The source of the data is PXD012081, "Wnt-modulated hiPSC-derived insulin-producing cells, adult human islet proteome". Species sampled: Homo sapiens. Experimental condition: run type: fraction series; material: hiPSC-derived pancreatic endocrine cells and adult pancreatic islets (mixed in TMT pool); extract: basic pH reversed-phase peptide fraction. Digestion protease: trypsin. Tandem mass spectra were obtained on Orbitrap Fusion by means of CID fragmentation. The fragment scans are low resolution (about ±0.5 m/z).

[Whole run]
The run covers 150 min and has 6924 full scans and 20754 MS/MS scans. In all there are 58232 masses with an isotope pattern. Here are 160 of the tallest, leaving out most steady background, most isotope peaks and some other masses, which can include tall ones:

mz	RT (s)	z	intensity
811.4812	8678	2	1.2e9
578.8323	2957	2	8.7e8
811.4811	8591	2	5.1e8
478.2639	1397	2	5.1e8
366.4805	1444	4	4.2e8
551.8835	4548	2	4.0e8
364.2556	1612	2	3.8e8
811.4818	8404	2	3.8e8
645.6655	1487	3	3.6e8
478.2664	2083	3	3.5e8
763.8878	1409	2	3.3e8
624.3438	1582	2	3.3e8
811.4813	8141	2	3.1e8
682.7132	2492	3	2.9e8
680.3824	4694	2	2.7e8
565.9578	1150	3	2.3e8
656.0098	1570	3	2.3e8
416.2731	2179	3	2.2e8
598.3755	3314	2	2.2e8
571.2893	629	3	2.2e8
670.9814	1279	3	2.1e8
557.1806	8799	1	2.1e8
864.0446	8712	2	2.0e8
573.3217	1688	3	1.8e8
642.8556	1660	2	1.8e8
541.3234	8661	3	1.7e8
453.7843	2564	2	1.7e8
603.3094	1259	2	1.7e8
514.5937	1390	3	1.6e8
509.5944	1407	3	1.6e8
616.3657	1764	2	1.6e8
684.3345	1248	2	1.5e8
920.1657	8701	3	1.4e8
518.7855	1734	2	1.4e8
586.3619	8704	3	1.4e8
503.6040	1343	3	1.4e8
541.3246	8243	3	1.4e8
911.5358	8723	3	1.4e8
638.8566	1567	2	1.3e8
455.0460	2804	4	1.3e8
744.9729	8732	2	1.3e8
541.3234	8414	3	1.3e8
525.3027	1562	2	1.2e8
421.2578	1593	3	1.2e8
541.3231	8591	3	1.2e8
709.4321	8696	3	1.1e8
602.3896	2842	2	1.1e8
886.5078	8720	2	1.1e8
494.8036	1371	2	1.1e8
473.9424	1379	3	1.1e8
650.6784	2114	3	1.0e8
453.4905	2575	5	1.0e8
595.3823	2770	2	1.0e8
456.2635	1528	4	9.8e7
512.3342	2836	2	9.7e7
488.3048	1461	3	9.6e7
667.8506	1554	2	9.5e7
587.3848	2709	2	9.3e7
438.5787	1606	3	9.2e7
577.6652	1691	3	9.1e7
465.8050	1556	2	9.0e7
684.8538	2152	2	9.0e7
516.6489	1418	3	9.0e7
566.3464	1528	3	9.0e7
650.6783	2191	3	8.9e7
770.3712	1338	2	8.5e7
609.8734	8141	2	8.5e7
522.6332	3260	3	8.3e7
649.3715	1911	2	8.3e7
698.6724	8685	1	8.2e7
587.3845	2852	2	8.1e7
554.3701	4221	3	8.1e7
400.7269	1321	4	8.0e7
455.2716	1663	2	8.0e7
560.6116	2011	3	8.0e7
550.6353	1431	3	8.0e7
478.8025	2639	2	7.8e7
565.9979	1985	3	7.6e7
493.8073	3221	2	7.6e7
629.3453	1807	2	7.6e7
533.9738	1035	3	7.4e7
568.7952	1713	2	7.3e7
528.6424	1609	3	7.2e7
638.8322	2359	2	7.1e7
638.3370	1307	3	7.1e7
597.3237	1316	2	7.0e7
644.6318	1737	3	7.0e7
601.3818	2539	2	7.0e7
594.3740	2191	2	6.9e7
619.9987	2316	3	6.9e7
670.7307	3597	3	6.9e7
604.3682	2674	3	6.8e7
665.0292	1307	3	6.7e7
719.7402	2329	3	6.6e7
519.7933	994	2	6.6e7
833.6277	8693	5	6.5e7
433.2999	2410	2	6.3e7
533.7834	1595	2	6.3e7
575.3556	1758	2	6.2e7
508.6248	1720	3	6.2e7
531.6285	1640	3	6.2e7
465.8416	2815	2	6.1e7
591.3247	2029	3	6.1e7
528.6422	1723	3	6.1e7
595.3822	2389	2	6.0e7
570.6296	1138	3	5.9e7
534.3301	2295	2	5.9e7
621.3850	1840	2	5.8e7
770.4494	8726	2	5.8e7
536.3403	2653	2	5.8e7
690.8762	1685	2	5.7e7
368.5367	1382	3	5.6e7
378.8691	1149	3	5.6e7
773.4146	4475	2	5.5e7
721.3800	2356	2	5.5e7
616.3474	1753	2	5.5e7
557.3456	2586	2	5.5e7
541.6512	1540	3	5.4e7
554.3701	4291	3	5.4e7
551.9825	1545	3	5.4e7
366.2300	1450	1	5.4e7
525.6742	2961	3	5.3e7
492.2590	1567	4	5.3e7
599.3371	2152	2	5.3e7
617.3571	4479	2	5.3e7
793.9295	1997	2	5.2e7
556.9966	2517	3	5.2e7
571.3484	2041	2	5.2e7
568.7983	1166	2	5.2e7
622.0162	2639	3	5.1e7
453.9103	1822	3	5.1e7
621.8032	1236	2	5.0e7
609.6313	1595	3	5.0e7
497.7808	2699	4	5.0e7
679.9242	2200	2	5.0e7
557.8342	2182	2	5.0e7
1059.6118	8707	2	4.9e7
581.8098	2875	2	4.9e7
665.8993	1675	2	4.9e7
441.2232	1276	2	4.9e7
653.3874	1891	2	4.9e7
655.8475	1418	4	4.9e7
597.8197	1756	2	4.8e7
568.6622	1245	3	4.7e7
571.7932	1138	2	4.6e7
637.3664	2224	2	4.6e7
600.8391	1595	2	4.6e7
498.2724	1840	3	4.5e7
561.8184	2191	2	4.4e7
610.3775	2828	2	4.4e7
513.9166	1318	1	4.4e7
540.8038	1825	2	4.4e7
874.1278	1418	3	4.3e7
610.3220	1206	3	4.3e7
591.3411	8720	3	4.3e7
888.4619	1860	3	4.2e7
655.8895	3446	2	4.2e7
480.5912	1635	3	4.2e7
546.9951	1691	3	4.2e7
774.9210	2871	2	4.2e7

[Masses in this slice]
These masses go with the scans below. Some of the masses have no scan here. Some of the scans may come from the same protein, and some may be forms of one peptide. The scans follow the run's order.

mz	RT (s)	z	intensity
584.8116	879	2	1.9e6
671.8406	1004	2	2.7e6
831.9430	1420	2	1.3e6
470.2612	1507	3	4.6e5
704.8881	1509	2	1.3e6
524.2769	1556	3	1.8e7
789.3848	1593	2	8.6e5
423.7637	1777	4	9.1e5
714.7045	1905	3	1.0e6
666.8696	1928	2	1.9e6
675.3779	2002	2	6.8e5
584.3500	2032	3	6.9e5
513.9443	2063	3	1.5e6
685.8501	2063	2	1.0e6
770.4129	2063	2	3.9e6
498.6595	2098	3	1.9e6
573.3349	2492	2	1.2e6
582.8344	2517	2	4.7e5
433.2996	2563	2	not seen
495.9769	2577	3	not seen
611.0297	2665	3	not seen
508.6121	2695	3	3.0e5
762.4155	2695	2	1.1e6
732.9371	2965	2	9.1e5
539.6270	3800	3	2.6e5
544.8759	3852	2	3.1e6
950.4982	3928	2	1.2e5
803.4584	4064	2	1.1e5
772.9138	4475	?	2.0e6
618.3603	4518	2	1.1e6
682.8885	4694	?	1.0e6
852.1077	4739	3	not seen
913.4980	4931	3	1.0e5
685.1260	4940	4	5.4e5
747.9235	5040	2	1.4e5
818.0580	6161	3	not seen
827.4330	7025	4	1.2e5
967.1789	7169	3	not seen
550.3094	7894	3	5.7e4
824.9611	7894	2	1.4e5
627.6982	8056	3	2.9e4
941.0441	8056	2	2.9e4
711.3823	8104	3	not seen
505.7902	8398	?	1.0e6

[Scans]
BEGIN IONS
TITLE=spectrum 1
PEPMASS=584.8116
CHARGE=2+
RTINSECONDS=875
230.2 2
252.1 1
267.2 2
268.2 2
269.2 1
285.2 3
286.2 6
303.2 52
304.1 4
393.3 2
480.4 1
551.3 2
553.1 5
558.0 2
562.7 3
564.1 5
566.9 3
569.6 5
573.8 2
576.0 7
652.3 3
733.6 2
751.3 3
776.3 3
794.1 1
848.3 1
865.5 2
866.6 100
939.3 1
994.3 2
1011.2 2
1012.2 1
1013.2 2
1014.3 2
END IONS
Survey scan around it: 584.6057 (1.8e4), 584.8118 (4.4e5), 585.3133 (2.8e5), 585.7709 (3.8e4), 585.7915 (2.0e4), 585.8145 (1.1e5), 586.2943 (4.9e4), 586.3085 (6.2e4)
Match: [+229.1629]-YSATVDQR - confident
Protein: 26S proteasome non-ATPase regulatory subunit 12 (PSMD12, O00232)
Peak labels:
y2-H2O+: 285.2
y2-NH3+: 286.2
y2+: 303.2
b1+: 393.3
b3+: 551.3
p-H2O++: 576.0
b4+: 652.3
b5+: 751.3
y7+: 776.3
b6+: 866.6

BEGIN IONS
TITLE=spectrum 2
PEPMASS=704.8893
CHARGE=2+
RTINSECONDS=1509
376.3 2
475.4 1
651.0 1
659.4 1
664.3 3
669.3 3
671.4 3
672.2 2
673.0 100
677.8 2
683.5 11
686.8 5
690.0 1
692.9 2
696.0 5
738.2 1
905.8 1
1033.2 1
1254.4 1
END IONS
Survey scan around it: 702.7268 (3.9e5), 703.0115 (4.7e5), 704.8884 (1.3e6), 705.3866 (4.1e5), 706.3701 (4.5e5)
Match: [+229.1629]-C[+57.0215]NM[+15.9949]SPVVK[+229.1629] - probable
Protein: Histone-lysine N-methyltransferase NSD3 (NSD3, Q9BZ95)
Peak labels:
y1+: 376.3
y4+: 671.4
p-H2O++: 696.0
b4+: 738.2

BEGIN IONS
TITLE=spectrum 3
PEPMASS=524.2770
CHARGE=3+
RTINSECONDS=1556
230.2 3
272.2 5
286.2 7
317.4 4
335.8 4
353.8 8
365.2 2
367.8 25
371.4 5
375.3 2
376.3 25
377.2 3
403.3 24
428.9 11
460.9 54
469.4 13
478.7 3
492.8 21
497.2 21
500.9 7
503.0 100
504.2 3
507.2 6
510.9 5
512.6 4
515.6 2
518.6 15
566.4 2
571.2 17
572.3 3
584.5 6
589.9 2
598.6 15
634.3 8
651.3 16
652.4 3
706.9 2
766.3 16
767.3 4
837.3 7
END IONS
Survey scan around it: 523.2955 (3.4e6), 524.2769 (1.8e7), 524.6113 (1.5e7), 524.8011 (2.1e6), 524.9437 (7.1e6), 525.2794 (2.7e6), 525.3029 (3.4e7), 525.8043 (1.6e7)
Match: [+229.1629]-M[+15.9949]GHYADQFK[+229.1629] - confident
Protein: Pancreatic lipase-related protein 2 (PNLIPRP2, P54317)
Peak labels:
b3++: 286.2
b4++: 367.8
y1+: 376.3
b5++: 403.3
b6++: 460.9
y6++: 500.9
p-H2O+++: 518.6
b3+: 571.2
b3+ M+1: 572.3
b8++: 598.6
y3+: 651.3
y3+ M+1: 652.4
y4+: 766.3
y4+ M+1: 767.3
y5+: 837.3

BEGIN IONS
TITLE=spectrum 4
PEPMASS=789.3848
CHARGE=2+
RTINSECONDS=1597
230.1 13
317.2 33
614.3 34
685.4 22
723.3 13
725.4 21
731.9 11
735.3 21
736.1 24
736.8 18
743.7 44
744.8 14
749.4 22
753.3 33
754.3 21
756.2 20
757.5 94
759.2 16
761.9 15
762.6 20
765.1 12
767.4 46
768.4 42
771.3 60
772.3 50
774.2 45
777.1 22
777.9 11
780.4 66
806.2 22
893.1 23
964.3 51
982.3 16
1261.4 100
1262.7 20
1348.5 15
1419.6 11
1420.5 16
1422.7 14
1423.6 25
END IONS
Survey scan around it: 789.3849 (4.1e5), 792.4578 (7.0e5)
Match: [+229.1629]-SPAEASPIC[+57.0215]TC[+57.0215]R - probable
Protein: Ephrin type-B receptor 1 (EPHB1, P54762)
Peak labels:
b1+: 317.2
b4+: 614.3
b5+: 685.4
p-H2O++: 780.4
y6+: 806.2
y7+: 893.1
y8+: 964.3
b8+: 982.3
y11+: 1261.4

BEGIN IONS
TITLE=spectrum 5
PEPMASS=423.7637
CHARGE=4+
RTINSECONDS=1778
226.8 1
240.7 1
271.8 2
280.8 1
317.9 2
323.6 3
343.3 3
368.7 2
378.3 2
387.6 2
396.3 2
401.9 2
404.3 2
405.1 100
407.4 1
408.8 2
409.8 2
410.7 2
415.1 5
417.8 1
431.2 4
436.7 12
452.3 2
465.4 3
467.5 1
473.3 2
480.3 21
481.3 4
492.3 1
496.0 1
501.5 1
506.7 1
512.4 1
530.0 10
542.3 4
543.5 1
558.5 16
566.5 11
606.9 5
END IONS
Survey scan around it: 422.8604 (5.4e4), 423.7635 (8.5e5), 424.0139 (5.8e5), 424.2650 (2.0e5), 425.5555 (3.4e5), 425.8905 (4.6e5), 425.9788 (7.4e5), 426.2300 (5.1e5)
Match: [+229.1629]-IHPGGEVAAVK[+229.1629]R - confident
Protein: Major facilitator superfamily domain-containing protein 10 (MFSD10, Q14728)
Peak labels:
b4++: 317.9
b1+: 343.3
y10+++: 405.1
y6++: 436.7
b2+: 480.3
b2+ M+1: 481.3
y8++: 530.0
y9++: 558.5
y10++: 606.9

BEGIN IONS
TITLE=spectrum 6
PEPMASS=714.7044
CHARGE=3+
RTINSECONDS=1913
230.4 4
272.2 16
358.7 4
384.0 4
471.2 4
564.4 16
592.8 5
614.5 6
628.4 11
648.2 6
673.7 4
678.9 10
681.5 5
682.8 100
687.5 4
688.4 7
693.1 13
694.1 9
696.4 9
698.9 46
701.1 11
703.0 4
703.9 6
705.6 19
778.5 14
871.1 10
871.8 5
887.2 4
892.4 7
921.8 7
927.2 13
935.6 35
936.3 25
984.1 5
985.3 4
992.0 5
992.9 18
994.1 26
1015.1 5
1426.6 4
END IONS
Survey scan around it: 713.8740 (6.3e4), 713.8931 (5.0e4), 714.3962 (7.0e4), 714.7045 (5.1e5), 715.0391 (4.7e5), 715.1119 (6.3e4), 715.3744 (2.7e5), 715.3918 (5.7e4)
Match: [+229.1629]-EK[+229.1629]PGAGEGAGENWEPR - confident
Protein: Chondroitin sulfate synthase 2 (CHPF, Q8IZ52)
Peak labels:
y2+: 272.2
b2++: 358.7
b7++ or y10-NH3++: 564.4
b9++: 628.4
a2+: 688.4
y5+: 701.1
b12++: 778.5
b13++: 871.8
y7+: 887.2
y15++: 892.4
b14-H2O++: 927.2
b14++: 935.6
y14+: 1426.6

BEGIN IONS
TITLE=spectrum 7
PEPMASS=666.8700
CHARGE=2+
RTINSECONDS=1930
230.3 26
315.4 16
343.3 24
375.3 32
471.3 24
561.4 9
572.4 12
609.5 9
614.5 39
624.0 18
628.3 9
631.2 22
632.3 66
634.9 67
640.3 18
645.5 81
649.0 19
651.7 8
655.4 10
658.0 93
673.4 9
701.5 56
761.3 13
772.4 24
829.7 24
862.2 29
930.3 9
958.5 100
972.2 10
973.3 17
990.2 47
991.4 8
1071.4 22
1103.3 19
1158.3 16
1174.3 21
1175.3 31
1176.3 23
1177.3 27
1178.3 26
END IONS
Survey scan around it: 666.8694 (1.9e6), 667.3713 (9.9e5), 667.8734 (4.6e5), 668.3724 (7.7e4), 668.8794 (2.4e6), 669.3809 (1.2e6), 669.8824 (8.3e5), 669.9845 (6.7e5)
Match: [+229.1629]-LQTEAGELSR - confident
Protein: Myosin-3 (MYH3, P11055)
Peak labels:
a1+: 315.4
b1+: 343.3
y3+: 375.3
b2+: 471.3
y5+: 561.4
b3+: 572.4
y6+: 632.3
p-H2O++: 658.0
a4+: 673.4
b4+: 701.5
y7+: 761.3
b5+: 772.4
b6+: 829.7
y8+: 862.2
b7+: 958.5
y9+: 990.2
y9+ M+1: 991.4
b8+: 1071.4

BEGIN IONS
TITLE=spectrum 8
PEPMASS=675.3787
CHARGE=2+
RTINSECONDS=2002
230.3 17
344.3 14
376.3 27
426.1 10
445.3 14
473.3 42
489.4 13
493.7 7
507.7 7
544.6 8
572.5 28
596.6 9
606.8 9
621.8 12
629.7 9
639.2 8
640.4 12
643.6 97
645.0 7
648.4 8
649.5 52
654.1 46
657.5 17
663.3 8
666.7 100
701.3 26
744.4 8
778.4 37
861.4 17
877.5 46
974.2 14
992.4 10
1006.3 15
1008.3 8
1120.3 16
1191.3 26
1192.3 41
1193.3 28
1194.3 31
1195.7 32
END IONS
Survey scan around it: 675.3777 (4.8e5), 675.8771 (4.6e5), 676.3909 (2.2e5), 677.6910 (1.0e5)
Match: [+229.1629]-NEVEC[+57.0215]LK[+229.1629] - confident
Protein: Transmembrane protein 39A (TMEM39A, Q9NV64)
Peak labels:
b1+: 344.3
y1+: 376.3
a2+: 445.3
b2+: 473.3
y2+: 489.4
b3+: 572.5
y3+: 649.5
p-H2O++: 666.7
b4+: 701.3
y4+: 778.4
b5+: 861.4
y5+: 877.5

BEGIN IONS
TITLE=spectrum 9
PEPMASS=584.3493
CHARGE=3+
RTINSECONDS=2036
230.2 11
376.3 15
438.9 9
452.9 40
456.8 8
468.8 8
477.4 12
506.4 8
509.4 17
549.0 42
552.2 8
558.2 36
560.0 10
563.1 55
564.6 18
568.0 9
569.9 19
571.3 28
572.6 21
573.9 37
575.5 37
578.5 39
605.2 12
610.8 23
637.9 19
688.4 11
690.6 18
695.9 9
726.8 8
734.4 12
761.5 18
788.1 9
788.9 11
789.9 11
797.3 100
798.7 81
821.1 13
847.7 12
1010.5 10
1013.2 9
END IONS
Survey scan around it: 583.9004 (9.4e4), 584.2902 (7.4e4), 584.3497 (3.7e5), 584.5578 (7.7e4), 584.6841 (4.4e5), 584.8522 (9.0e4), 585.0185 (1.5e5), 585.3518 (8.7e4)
Match: [+229.1629]-MK[+229.1629]GELEQTK[+229.1629] - confident
Protein: Pre-mRNA-splicing regulator WTAP (WTAP, Q15007)
Peak labels:
y1+: 376.3
b4++: 452.9
y2+: 477.4
b5++: 509.4
b6++: 573.9
p-H2O+++: 578.5
y3+: 605.2
b7++: 637.9
b8++: 688.4
a2+: 690.6
y8++: 695.9
y4+: 734.4
y5+: 847.7

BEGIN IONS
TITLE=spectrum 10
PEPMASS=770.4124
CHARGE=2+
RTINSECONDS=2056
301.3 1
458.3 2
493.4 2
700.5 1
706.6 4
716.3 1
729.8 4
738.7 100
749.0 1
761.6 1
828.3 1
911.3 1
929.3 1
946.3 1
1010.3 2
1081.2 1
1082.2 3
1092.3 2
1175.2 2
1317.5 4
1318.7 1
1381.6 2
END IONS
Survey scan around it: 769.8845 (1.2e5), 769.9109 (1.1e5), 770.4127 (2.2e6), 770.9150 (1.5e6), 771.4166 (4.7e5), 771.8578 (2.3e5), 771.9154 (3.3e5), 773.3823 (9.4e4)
Match: [+229.1629]-AM[+15.9949]YTQAVQNIR - probable
Protein: Pancreatic lipase-related protein 2 (PNLIPRP2, P54317)
Peak labels:
b7+: 1010.3

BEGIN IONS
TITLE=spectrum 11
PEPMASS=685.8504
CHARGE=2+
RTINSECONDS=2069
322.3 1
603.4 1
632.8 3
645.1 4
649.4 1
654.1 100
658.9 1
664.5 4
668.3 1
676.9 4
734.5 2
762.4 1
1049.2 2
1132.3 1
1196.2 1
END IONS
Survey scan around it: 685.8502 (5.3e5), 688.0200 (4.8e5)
Match: [+229.1629]-SAFNIM[+15.9949]SAER - probable
Protein: Oxysterol-binding protein-related protein 3 (OSBPL3, Q9H4L5)
Peak labels:
b4+: 649.4
p-H2O++: 676.9
b5+: 762.4

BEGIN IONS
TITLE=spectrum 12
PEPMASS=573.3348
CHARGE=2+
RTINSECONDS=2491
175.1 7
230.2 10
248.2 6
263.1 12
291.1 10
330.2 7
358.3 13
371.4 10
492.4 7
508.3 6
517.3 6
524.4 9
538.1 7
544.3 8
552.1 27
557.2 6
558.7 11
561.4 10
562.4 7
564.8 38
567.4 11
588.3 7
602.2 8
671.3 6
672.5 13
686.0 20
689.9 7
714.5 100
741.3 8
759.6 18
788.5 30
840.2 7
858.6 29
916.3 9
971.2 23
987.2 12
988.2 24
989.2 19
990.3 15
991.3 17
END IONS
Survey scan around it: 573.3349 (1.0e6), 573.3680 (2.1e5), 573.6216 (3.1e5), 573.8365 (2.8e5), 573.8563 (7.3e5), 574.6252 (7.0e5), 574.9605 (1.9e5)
Match: [+229.1629]-QWQSVIR - confident
Protein: WD repeat-containing protein 19 (WDR19, Q8NEZ3)
Peak labels:
y1+: 175.1
a1+: 330.2
b1+: 358.3
b2+: 544.3
p-H2O++: 564.8
b3+: 672.5
y6+: 788.5
b5+: 858.6

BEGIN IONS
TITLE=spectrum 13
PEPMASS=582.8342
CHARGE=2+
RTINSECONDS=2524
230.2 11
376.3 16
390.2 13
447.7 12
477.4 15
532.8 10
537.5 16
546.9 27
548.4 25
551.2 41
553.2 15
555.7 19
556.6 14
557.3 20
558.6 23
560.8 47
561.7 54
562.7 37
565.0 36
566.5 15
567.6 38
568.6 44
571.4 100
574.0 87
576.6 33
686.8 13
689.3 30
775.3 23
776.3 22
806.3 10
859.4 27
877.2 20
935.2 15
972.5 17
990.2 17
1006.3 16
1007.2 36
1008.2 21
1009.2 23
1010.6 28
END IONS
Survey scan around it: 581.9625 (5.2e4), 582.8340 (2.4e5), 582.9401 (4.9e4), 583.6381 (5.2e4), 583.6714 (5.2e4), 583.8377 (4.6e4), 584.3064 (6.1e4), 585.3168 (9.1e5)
Match: [+229.1629]-C[+57.0215]SVLSTLR - confident
Protein: Putative GTP-binding protein 6 (GTPBP6, O43824)
Peak labels:
b1+: 390.2
p-H2O++: 574.0
b4+: 689.3
y7+: 775.3
b6-H2O+: 859.4
b6+: 877.2
b7-H2O+: 972.5
b7+: 990.2

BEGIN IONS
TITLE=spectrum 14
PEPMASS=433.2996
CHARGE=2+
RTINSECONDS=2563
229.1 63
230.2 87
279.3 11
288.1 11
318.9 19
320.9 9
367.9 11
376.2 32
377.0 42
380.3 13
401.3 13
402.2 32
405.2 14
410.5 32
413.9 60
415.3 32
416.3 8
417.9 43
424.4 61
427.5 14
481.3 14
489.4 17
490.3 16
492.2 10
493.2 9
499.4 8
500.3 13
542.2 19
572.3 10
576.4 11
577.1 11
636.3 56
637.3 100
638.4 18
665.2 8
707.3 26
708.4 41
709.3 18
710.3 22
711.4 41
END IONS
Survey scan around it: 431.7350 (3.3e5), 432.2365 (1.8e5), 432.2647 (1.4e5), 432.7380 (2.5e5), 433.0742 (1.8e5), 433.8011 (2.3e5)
Match: unassigned

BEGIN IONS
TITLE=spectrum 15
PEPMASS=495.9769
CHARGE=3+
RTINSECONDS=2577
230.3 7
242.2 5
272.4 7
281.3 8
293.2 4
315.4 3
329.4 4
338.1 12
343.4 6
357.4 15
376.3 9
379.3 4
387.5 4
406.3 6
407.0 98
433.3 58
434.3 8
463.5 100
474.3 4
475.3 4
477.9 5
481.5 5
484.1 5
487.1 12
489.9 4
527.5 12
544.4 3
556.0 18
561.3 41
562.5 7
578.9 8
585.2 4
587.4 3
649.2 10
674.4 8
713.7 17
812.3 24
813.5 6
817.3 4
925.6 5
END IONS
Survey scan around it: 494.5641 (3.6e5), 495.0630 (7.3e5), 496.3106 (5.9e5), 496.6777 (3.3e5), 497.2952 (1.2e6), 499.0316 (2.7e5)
Match: [+229.1629]-GAQVQVLQGK[+229.1629] - confident
Protein: Supervillin (SVIL, O95425)
Peak labels:
y3++: 281.3
y4++: 338.1
b5++: 357.4
y1+: 376.3
y5++: 387.5
b6++: 407.0
y2+: 433.3
y2+ M+1: 434.3
b7++: 463.5
b8++: 527.5
y3-NH3+: 544.4
b9++: 556.0
y3+: 561.3
y3+ M+1: 562.5
b4+: 585.2
y4+: 674.4
b6+: 812.3
b7+: 925.6

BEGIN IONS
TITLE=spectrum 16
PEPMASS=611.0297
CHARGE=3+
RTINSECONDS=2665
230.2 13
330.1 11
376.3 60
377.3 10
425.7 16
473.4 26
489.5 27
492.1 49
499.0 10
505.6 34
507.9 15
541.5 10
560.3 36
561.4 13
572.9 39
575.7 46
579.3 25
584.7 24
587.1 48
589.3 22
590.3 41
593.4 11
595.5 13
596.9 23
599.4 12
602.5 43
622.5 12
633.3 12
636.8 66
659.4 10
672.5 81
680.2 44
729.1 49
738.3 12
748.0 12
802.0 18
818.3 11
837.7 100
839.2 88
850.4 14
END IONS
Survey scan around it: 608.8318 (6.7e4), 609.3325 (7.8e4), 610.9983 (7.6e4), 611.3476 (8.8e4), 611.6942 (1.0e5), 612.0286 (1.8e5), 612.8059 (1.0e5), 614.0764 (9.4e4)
Match: [+229.1629]-K[+229.1629]VYC[+57.0215]YVSPK[+229.1629] - confident
Protein: Apoptosis-resistant E3 ubiquitin protein ligase 1 (AREL1, O15033)
Peak labels:
y4++: 330.1
y1+: 376.3
y1+ M+1: 377.3
y2+: 473.4
y6++: 492.1
b4++: 505.6
y3+: 560.3
y3+ M+1: 561.4
b5++: 587.1
b6++: 636.8
y4+: 659.4
b7++: 680.2

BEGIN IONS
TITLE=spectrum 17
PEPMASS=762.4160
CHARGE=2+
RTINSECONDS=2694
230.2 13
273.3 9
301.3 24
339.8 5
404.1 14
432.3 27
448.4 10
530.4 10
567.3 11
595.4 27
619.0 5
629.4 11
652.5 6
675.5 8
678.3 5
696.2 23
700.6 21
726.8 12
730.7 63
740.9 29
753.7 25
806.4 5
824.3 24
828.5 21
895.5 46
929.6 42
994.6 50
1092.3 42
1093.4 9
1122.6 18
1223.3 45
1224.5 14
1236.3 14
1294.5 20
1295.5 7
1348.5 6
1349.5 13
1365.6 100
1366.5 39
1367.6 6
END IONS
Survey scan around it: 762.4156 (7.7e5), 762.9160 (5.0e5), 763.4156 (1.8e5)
Match: [+229.1629]-AMYTQAVQNIR - confident
Protein: Pancreatic lipase-related protein 2 (PNLIPRP2, P54317)
Peak labels:
a1+: 273.3
b1+: 301.3
a2+: 404.1
b2+: 432.3
y4+: 530.4
a3+: 567.3
b3+: 595.4
y5+: 629.4
b4-H2O+: 678.3
b4+: 696.2
y6+: 700.6
p-H2O++: 753.7
b5-H2O+: 806.4
b5+: 824.3
y7+: 828.5
b6+: 895.5
y8+: 929.6
b7+: 994.6
y9+: 1092.3
y9+ M+1: 1093.4
b8+: 1122.6
y10+: 1223.3
y10+ M+1: 1224.5
b10+: 1349.5

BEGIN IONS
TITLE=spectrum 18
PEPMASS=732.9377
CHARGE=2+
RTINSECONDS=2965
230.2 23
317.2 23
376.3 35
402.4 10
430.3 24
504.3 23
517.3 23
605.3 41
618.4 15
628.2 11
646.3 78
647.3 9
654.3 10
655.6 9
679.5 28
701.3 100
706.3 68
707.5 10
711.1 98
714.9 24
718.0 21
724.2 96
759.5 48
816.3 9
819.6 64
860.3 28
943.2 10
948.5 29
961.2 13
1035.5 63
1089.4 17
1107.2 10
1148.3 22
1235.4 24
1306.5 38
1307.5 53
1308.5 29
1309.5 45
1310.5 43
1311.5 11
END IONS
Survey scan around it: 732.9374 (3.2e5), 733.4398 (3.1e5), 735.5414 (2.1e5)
Match: [+229.1629]-SLSELTTQK[+229.1629] - confident
Protein: Myosin-3 (MYH3, P11055)
Peak labels:
b1+: 317.2
y1+: 376.3
a2+: 402.4
b2+: 430.3
y2+: 504.3
b3+: 517.3
y3+: 605.3
a4+: 618.4
b4-H2O+: 628.2
b4+: 646.3
b4+ M+1: 647.3
y4+: 706.3
y4+ M+1: 707.5
p-H2O++: 724.2
b5+: 759.5
y5+: 819.6
b6+: 860.3
y6+: 948.5
y7+: 1035.5
b8+: 1089.4

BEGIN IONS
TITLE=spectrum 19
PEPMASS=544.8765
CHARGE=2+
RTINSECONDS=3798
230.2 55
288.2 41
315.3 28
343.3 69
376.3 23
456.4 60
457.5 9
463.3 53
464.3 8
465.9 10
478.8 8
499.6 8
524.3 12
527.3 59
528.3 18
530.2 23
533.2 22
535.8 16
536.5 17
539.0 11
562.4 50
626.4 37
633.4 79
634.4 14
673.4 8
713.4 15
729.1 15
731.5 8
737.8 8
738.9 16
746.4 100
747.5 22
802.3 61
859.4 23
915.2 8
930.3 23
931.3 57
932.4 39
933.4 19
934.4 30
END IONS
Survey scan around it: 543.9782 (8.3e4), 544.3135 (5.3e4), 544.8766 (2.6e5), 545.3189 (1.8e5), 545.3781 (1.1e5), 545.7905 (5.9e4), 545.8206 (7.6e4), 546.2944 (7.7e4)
Match: no reliable match

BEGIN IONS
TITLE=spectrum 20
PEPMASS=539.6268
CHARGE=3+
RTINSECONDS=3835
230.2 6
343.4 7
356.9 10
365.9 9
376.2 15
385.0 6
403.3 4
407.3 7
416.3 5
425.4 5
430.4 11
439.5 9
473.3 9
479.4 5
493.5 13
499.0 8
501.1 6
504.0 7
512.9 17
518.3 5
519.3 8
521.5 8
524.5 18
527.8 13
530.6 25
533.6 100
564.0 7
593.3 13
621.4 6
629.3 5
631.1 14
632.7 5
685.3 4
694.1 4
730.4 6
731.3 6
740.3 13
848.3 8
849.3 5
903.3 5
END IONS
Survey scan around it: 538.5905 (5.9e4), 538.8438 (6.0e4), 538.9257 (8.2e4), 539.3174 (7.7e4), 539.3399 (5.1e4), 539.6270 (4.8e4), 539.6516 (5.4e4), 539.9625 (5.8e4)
Match: [+229.1629]-YVHTFFGC[+57.0215]K[+229.1629] - confident
Protein: Sulfhydryl oxidase 2 (QSOX2, Q6ZRP7)
Peak labels:
b4-H2O++: 356.9
b4++: 365.9
y1+: 376.2
b5-H2O++: 430.4
b5++: 439.5
b6++: 512.9
y2-H2O+: 518.3
y2-NH3+: 519.3
p-H2O+++: 533.6
y3+: 593.3
b8++: 621.4
b3+: 629.3
b4+: 730.4
y4+: 740.3

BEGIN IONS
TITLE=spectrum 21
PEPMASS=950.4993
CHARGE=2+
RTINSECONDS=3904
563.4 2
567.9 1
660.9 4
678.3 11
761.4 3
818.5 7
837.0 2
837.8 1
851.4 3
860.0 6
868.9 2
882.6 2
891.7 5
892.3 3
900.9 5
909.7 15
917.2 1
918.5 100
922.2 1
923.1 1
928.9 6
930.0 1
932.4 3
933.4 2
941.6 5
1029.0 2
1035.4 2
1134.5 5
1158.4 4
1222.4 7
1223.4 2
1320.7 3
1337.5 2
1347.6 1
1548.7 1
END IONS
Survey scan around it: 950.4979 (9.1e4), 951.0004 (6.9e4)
Match: [+229.1629]-SFVDK[+229.1629]VGESNNM[+15.9949]V - confident
Protein: Vesicle transport protein GOT1B (GOLT1B, Q9Y3E0)
Peak labels:
b4+: 678.3
b10++: 761.4
b11++: 818.5
p-H2O++: 941.6
b5+: 1035.4
b6+: 1134.5
y9+: 1222.4
y9+ M+1: 1223.4
b8+: 1320.7

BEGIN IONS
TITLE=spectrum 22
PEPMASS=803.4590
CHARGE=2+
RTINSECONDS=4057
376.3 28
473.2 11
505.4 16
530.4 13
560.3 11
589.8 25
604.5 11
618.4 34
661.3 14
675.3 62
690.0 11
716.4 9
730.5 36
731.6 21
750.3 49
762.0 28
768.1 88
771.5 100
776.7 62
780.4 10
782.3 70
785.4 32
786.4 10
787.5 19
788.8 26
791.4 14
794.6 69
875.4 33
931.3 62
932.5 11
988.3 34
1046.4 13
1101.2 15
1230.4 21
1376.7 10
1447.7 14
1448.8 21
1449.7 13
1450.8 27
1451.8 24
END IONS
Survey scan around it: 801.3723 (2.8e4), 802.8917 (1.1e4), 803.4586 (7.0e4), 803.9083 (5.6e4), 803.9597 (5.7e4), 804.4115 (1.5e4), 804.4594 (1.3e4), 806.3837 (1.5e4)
Match: [+229.1629]-SNEDSLILEK[+229.1629] - confident
Protein: PHD finger protein 14 (PHF14, O94880)
Peak labels:
y1+: 376.3
y2+: 505.4
b3+: 560.3
y3+: 618.4
b4+: 675.3
p-H2O++: 794.6
b6+: 875.4
y6+: 931.3
y6+ M+1: 932.5
b7+: 988.3
y7+: 1046.4

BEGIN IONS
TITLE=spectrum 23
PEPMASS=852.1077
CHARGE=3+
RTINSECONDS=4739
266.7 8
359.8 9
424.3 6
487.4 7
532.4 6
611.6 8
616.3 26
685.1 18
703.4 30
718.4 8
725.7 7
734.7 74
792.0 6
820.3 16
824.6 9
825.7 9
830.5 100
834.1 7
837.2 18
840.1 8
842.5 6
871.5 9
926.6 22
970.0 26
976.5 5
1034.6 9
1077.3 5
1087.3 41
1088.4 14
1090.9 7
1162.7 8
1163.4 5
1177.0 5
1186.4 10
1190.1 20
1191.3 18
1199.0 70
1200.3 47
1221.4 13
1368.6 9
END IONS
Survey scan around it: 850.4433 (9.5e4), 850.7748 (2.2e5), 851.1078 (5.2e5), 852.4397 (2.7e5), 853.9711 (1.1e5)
Match: [+229.1629]-GSLESPATDVFGSTEEGEK[+229.1629]R - confident
Protein: 26S proteasome non-ATPase regulatory subunit 12 (PSMD12, O00232)
Peak labels:
y2++: 266.7
y4++: 359.8
y5++: 424.3
b3+: 487.4
y2+: 532.4
y9++: 611.6
b4+: 616.3
y10++: 685.1
b5+: 703.4
y4+: 718.4
y11++: 734.7
y12++: 792.0
y5-NH3+: 830.5
y13++: 842.5
b7+: 871.5
y15++: 926.6
y16++: 970.0
y6+: 976.5
y17++: 1034.6
y7+: 1077.3
b9+: 1087.3
b9+ M+1: 1088.4
y18++: 1090.9
b10+: 1186.4
y9+: 1221.4
y10+: 1368.6

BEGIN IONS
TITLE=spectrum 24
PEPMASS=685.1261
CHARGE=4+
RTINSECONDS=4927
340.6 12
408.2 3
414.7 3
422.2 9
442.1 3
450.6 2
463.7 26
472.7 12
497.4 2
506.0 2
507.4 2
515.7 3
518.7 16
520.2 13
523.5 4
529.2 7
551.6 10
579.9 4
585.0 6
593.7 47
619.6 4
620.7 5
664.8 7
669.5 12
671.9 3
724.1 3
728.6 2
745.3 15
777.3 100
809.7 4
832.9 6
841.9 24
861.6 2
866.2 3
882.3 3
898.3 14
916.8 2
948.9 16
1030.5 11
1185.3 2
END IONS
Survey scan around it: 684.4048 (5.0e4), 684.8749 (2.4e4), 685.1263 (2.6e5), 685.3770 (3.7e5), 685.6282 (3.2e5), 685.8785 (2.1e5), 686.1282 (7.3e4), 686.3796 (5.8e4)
Match: [+229.1629]-ALHQYTLEPSEK[+229.1629]PFDM[+15.9949]K[+229.1629] - confident
Protein: Coatomer subunit gamma-2 (COPG2, Q9UBF2)
Peak labels:
b4++: 340.6
b2+: 414.7
b5++: 422.2
y5++: 442.1
b6-H2O++: 463.7
b6++: 472.7
y9+++: 518.7
b7-H2O++: 520.2
b7++: 529.2
b3+: 551.6
b8++: 593.7
y9++: 777.3
y10++: 841.9
y11++: 898.3
y12++: 948.9
y13++: 1030.5

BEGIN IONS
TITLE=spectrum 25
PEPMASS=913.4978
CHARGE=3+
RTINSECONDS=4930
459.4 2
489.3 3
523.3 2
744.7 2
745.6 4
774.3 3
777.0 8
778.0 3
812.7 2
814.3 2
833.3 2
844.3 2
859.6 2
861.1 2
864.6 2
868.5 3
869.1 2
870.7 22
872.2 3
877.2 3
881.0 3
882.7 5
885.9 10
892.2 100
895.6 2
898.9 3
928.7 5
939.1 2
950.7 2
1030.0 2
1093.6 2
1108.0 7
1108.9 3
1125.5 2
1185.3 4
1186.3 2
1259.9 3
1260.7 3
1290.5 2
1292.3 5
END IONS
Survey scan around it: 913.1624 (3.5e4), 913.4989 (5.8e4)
Match: [+229.1629]-ALHQYTLEPSEK[+229.1629]PFDM[+15.9949]K[+229.1629] at M+1 - possible
Protein: Coatomer subunit gamma-2 (COPG2, Q9UBF2), if the peptide is right
Peak labels:
y9++: 777.0
b12++: 928.7
b15++: 1108.0

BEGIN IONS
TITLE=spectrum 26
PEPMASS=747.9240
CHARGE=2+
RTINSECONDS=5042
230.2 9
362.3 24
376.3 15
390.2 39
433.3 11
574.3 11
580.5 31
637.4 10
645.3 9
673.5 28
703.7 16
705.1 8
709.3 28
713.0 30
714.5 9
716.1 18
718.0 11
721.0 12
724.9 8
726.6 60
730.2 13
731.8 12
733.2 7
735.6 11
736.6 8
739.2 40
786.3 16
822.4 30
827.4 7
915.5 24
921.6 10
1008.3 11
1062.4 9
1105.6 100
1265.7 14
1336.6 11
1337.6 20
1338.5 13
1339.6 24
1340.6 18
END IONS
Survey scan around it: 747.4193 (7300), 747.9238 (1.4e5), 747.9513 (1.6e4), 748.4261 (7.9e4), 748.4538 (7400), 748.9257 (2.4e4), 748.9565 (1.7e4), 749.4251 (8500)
Match: [+229.1629]-C[+57.0215]PSVIEFGK[+229.1629] - confident
Protein: Histone acetyltransferase KAT6A (KAT6A, Q92794)
Peak labels:
a1+: 362.3
y1+: 376.3
b1+: 390.2
y2+: 433.3
b3+: 574.3
y3+: 580.5
b4+: 673.5
y4+: 709.3
p-H2O++: 739.2
b5+: 786.3
y5+: 822.4
b6+: 915.5
y6+: 921.6
b7+: 1062.4
y8+: 1105.6

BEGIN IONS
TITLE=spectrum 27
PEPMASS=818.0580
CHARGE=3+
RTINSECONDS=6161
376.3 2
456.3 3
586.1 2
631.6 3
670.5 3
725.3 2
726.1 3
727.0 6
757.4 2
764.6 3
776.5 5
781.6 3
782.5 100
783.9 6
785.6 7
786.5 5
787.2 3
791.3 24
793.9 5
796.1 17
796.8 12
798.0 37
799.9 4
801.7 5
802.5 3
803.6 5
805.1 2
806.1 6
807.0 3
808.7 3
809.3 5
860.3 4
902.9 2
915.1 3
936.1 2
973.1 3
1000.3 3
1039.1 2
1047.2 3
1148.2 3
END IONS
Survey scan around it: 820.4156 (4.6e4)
Match: [+229.1629]-EPPC[+57.0215]FLQC[+57.0215]FQGGM[+15.9949]VVHSGR at M+1 - possible
Protein: Supervillin (SVIL, O95425), if the peptide is right
Peak labels:
y14++: 796.1
b5+: 860.3
y18++: 1047.2

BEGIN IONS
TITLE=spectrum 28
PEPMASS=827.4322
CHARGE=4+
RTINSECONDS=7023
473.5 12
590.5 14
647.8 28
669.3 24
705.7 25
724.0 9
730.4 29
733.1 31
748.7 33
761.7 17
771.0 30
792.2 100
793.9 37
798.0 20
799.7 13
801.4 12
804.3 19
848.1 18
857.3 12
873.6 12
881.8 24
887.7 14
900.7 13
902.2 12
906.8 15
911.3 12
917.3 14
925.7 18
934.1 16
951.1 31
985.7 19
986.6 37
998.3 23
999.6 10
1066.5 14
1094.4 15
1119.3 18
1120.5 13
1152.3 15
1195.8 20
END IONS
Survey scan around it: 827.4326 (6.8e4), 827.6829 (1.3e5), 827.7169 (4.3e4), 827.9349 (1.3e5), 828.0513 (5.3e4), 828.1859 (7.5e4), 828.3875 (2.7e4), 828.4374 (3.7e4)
Match: [+229.1629]-NYVVVLSDGPALHPAHAPQISYTGPSSSGR - confident
Protein: Cytoplasmic protein NCK2 (NCK2, O43639)
Peak labels:
y6+: 590.5
y8-H2O+ or y22+++: 730.4
b19+++: 733.1
y8+: 748.7
b13++: 798.0
b21+++ or y16-H2O++: 799.7
y17++: 857.3
b23+++: 887.7
b24+++: 906.8
y18++: 925.7
y21++: 1066.5
y22++ or y11-NH3+: 1094.4
y23++: 1152.3
y24++: 1195.8

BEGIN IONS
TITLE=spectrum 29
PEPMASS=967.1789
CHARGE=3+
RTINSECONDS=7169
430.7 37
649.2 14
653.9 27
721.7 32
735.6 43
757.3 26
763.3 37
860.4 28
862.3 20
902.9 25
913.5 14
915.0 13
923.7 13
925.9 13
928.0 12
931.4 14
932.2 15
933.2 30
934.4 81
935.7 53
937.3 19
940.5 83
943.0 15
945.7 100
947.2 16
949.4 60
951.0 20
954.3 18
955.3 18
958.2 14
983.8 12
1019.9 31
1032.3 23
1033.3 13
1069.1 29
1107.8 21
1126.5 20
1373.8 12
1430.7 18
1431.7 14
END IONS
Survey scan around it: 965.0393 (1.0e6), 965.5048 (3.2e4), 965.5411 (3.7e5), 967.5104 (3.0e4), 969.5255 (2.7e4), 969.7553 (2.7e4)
Match: [+229.1629]-GTK[+229.1629]N[+0.9840]GQFNYPWDVAVNSEGK[+229.1629] - probable
Protein: E3 ubiquitin-protein ligase TRIM71 (TRIM71, Q2Q1W2)
Peak labels:
b4++: 430.7
y4+: 649.2
b8++: 653.9
b9++: 735.6
y5+: 763.3
b4+: 860.4
y6+: 862.3
b12-NH3++ or b12-H2O++: 925.9
y14++: 928.0
y7+: 933.2
b12++: 934.4
b13++: 983.8
b14++: 1019.9
y8+: 1032.3
y8+ M+1: 1033.3
b15++ or y17-H2O++: 1069.1
b16++: 1126.5
y11+: 1430.7
y11+ M+1: 1431.7

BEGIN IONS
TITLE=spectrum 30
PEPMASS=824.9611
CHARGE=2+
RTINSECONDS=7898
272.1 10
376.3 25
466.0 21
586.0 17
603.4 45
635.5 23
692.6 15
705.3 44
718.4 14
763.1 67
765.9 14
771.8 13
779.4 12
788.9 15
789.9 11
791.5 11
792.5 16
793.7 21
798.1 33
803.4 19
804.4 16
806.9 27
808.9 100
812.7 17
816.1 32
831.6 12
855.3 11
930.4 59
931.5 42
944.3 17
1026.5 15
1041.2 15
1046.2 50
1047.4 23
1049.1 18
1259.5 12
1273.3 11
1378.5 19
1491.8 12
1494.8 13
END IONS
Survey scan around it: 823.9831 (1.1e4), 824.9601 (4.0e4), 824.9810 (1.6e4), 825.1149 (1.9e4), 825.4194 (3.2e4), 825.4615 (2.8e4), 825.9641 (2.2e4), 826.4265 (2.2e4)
Match: [+229.1629]-C[+57.0215]WEIIDNIK[+229.1629] - confident
Protein: FSD1-like protein (FSD1L, Q9BXM9)
Peak labels:
y1+: 376.3
y3+: 603.4
b3+: 705.3
y4+: 718.4
p-H2O++: 816.1
y5+: 831.6
y6+: 944.3
b6+: 1046.2
y8+: 1259.5

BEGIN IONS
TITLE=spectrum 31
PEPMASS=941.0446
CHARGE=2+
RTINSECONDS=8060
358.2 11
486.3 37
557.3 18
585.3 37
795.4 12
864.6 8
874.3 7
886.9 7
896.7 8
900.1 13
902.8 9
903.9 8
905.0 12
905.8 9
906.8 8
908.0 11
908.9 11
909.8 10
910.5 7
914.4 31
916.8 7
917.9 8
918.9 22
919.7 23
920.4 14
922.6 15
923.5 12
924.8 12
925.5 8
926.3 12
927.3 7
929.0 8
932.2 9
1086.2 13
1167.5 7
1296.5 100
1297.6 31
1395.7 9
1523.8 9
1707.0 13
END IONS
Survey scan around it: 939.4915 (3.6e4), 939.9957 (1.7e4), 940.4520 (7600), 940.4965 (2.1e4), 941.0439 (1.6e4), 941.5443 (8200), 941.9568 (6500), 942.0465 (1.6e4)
Match: [+229.1629]-QQVPIFPQPLITDR - probable
Protein: Fas-activated serine/threonine kinase (FASTK, Q14296)
Peak labels:
b1+: 358.2
b2+: 486.3
a3+: 557.3
b3+: 585.3
b5+: 795.4
a6+: 914.4
b6-NH3+: 925.5
p-H2O++: 932.2
y9+: 1086.2
b8+: 1167.5
y11+: 1296.5
y11+ M+1: 1297.6
y12+: 1395.7
y13+: 1523.8
b13+: 1707.0

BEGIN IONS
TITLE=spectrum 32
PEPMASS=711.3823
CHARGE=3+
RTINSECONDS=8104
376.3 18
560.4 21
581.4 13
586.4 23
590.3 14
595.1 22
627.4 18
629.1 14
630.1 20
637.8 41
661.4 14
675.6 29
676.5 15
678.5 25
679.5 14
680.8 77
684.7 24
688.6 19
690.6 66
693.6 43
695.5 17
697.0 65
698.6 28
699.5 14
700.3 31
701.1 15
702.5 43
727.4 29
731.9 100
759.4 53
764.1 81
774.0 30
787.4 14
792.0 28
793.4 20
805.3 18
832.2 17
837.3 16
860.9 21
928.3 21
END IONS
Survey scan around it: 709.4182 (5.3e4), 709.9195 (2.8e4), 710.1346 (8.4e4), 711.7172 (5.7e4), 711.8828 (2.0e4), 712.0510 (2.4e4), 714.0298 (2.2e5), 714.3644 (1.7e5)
Match: [+229.1629]-SSEFIFLELHNPVSQR - probable
Protein: Sentrin-specific protease 7 (SENP7, Q9BQF6)
Peak labels:
a2+: 376.3
y5+: 586.4
y6+: 700.3
y6+ M+1: 701.1
y12++: 727.4
b11++: 774.0
b5+: 793.4
y7+: 837.3

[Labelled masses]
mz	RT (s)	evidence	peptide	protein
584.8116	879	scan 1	[+229.1629]-YSATVDQR	PSMD12
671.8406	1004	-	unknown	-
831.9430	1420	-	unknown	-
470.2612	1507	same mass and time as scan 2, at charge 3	[+229.1629]-C[+57.0215]NM[+15.9949]SPVVK[+229.1629]	NSD3
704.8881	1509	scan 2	[+229.1629]-C[+57.0215]NM[+15.9949]SPVVK[+229.1629]	NSD3
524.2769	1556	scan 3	[+229.1629]-M[+15.9949]GHYADQFK[+229.1629]	PNLIPRP2
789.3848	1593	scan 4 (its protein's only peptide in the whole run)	[+229.1629]-SPAEASPIC[+57.0215]TC[+57.0215]R	EPHB1 (rests on one peptide)
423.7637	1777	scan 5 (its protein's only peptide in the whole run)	[+229.1629]-IHPGGEVAAVK[+229.1629]R	MFSD10 (rests on one peptide)
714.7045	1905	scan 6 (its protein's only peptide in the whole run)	[+229.1629]-EK[+229.1629]PGAGEGAGENWEPR	CHPF (rests on one peptide)
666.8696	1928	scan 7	[+229.1629]-LQTEAGELSR	MYH3
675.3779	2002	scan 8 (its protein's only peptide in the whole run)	[+229.1629]-NEVEC[+57.0215]LK[+229.1629]	TMEM39A (rests on one peptide)
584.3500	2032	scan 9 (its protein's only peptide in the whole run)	[+229.1629]-MK[+229.1629]GELEQTK[+229.1629]	WTAP (rests on one peptide)
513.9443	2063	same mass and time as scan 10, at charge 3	[+229.1629]-AM[+15.9949]YTQAVQNIR	PNLIPRP2
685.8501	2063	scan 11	[+229.1629]-SAFNIM[+15.9949]SAER	OSBPL3
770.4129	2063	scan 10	[+229.1629]-AM[+15.9949]YTQAVQNIR	PNLIPRP2
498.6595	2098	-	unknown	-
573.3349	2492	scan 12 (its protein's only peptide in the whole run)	[+229.1629]-QWQSVIR	WDR19 (rests on one peptide)
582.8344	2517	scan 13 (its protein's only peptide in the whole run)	[+229.1629]-C[+57.0215]SVLSTLR	GTPBP6 (rests on one peptide)
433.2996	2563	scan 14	unknown	-
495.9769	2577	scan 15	[+229.1629]-GAQVQVLQGK[+229.1629]	SVIL
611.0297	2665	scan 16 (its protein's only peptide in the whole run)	[+229.1629]-K[+229.1629]VYC[+57.0215]YVSPK[+229.1629]	AREL1 (rests on one peptide)
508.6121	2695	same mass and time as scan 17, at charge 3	[+229.1629]-AMYTQAVQNIR	PNLIPRP2
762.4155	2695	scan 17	[+229.1629]-AMYTQAVQNIR	PNLIPRP2
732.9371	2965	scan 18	[+229.1629]-SLSELTTQK[+229.1629]	MYH3
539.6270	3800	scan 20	[+229.1629]-YVHTFFGC[+57.0215]K[+229.1629]	QSOX2
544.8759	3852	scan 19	unknown	-
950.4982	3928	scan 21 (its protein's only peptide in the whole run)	[+229.1629]-SFVDK[+229.1629]VGESNNM[+15.9949]V	GOLT1B (rests on one peptide)
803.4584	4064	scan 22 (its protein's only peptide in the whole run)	[+229.1629]-SNEDSLILEK[+229.1629]	PHF14 (rests on one peptide)
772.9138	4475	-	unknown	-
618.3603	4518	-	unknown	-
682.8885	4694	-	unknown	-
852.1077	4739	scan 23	[+229.1629]-GSLESPATDVFGSTEEGEK[+229.1629]R	PSMD12
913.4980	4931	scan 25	[+229.1629]-ALHQYTLEPSEK[+229.1629]PFDM[+15.9949]K[+229.1629] at M+1 (only a guess)	COPG2, if the peptide is right
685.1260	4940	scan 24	[+229.1629]-ALHQYTLEPSEK[+229.1629]PFDM[+15.9949]K[+229.1629]	COPG2
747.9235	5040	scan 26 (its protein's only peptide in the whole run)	[+229.1629]-C[+57.0215]PSVIEFGK[+229.1629]	KAT6A (rests on one peptide)
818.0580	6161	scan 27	[+229.1629]-EPPC[+57.0215]FLQC[+57.0215]FQGGM[+15.9949]VVHSGR at M+1 (only a guess)	SVIL, if the peptide is right
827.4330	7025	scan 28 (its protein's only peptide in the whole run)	[+229.1629]-NYVVVLSDGPALHPAHAPQISYTGPSSSGR	NCK2 (rests on one peptide)
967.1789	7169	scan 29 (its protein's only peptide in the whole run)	[+229.1629]-GTK[+229.1629]N[+0.9840]GQFNYPWDVAVNSEGK[+229.1629]	TRIM71 (rests on one peptide)
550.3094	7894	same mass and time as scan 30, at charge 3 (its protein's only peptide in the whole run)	[+229.1629]-C[+57.0215]WEIIDNIK[+229.1629]	FSD1L (rests on one peptide)
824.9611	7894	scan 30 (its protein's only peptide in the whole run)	[+229.1629]-C[+57.0215]WEIIDNIK[+229.1629]	FSD1L (rests on one peptide)
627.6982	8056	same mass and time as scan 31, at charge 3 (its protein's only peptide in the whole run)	[+229.1629]-QQVPIFPQPLITDR	FASTK (rests on one peptide)
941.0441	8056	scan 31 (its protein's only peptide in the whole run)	[+229.1629]-QQVPIFPQPLITDR	FASTK (rests on one peptide)
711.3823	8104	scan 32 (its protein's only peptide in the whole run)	[+229.1629]-SSEFIFLELHNPVSQR	SENP7 (rests on one peptide)
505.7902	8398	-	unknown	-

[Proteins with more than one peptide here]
- Scans 1 and 23: 2 peptides of 26S proteasome non-ATPase regulatory subunit 12 (PSMD12, O00232). These scans cover residues 20-27 and 331-350 of its 456 residues.
- Scans 3, 10 and 17: 2 peptides of Pancreatic lipase-related protein 2 (PNLIPRP2, P54317). These scans cover residues 131-141 and 326-334 of its 469 residues.
- Scans 7 and 18: 2 peptides of Myosin-3 (MYH3, P11055). These scans cover residues 1270-1278 and 1281-1290 of its 1940 residues.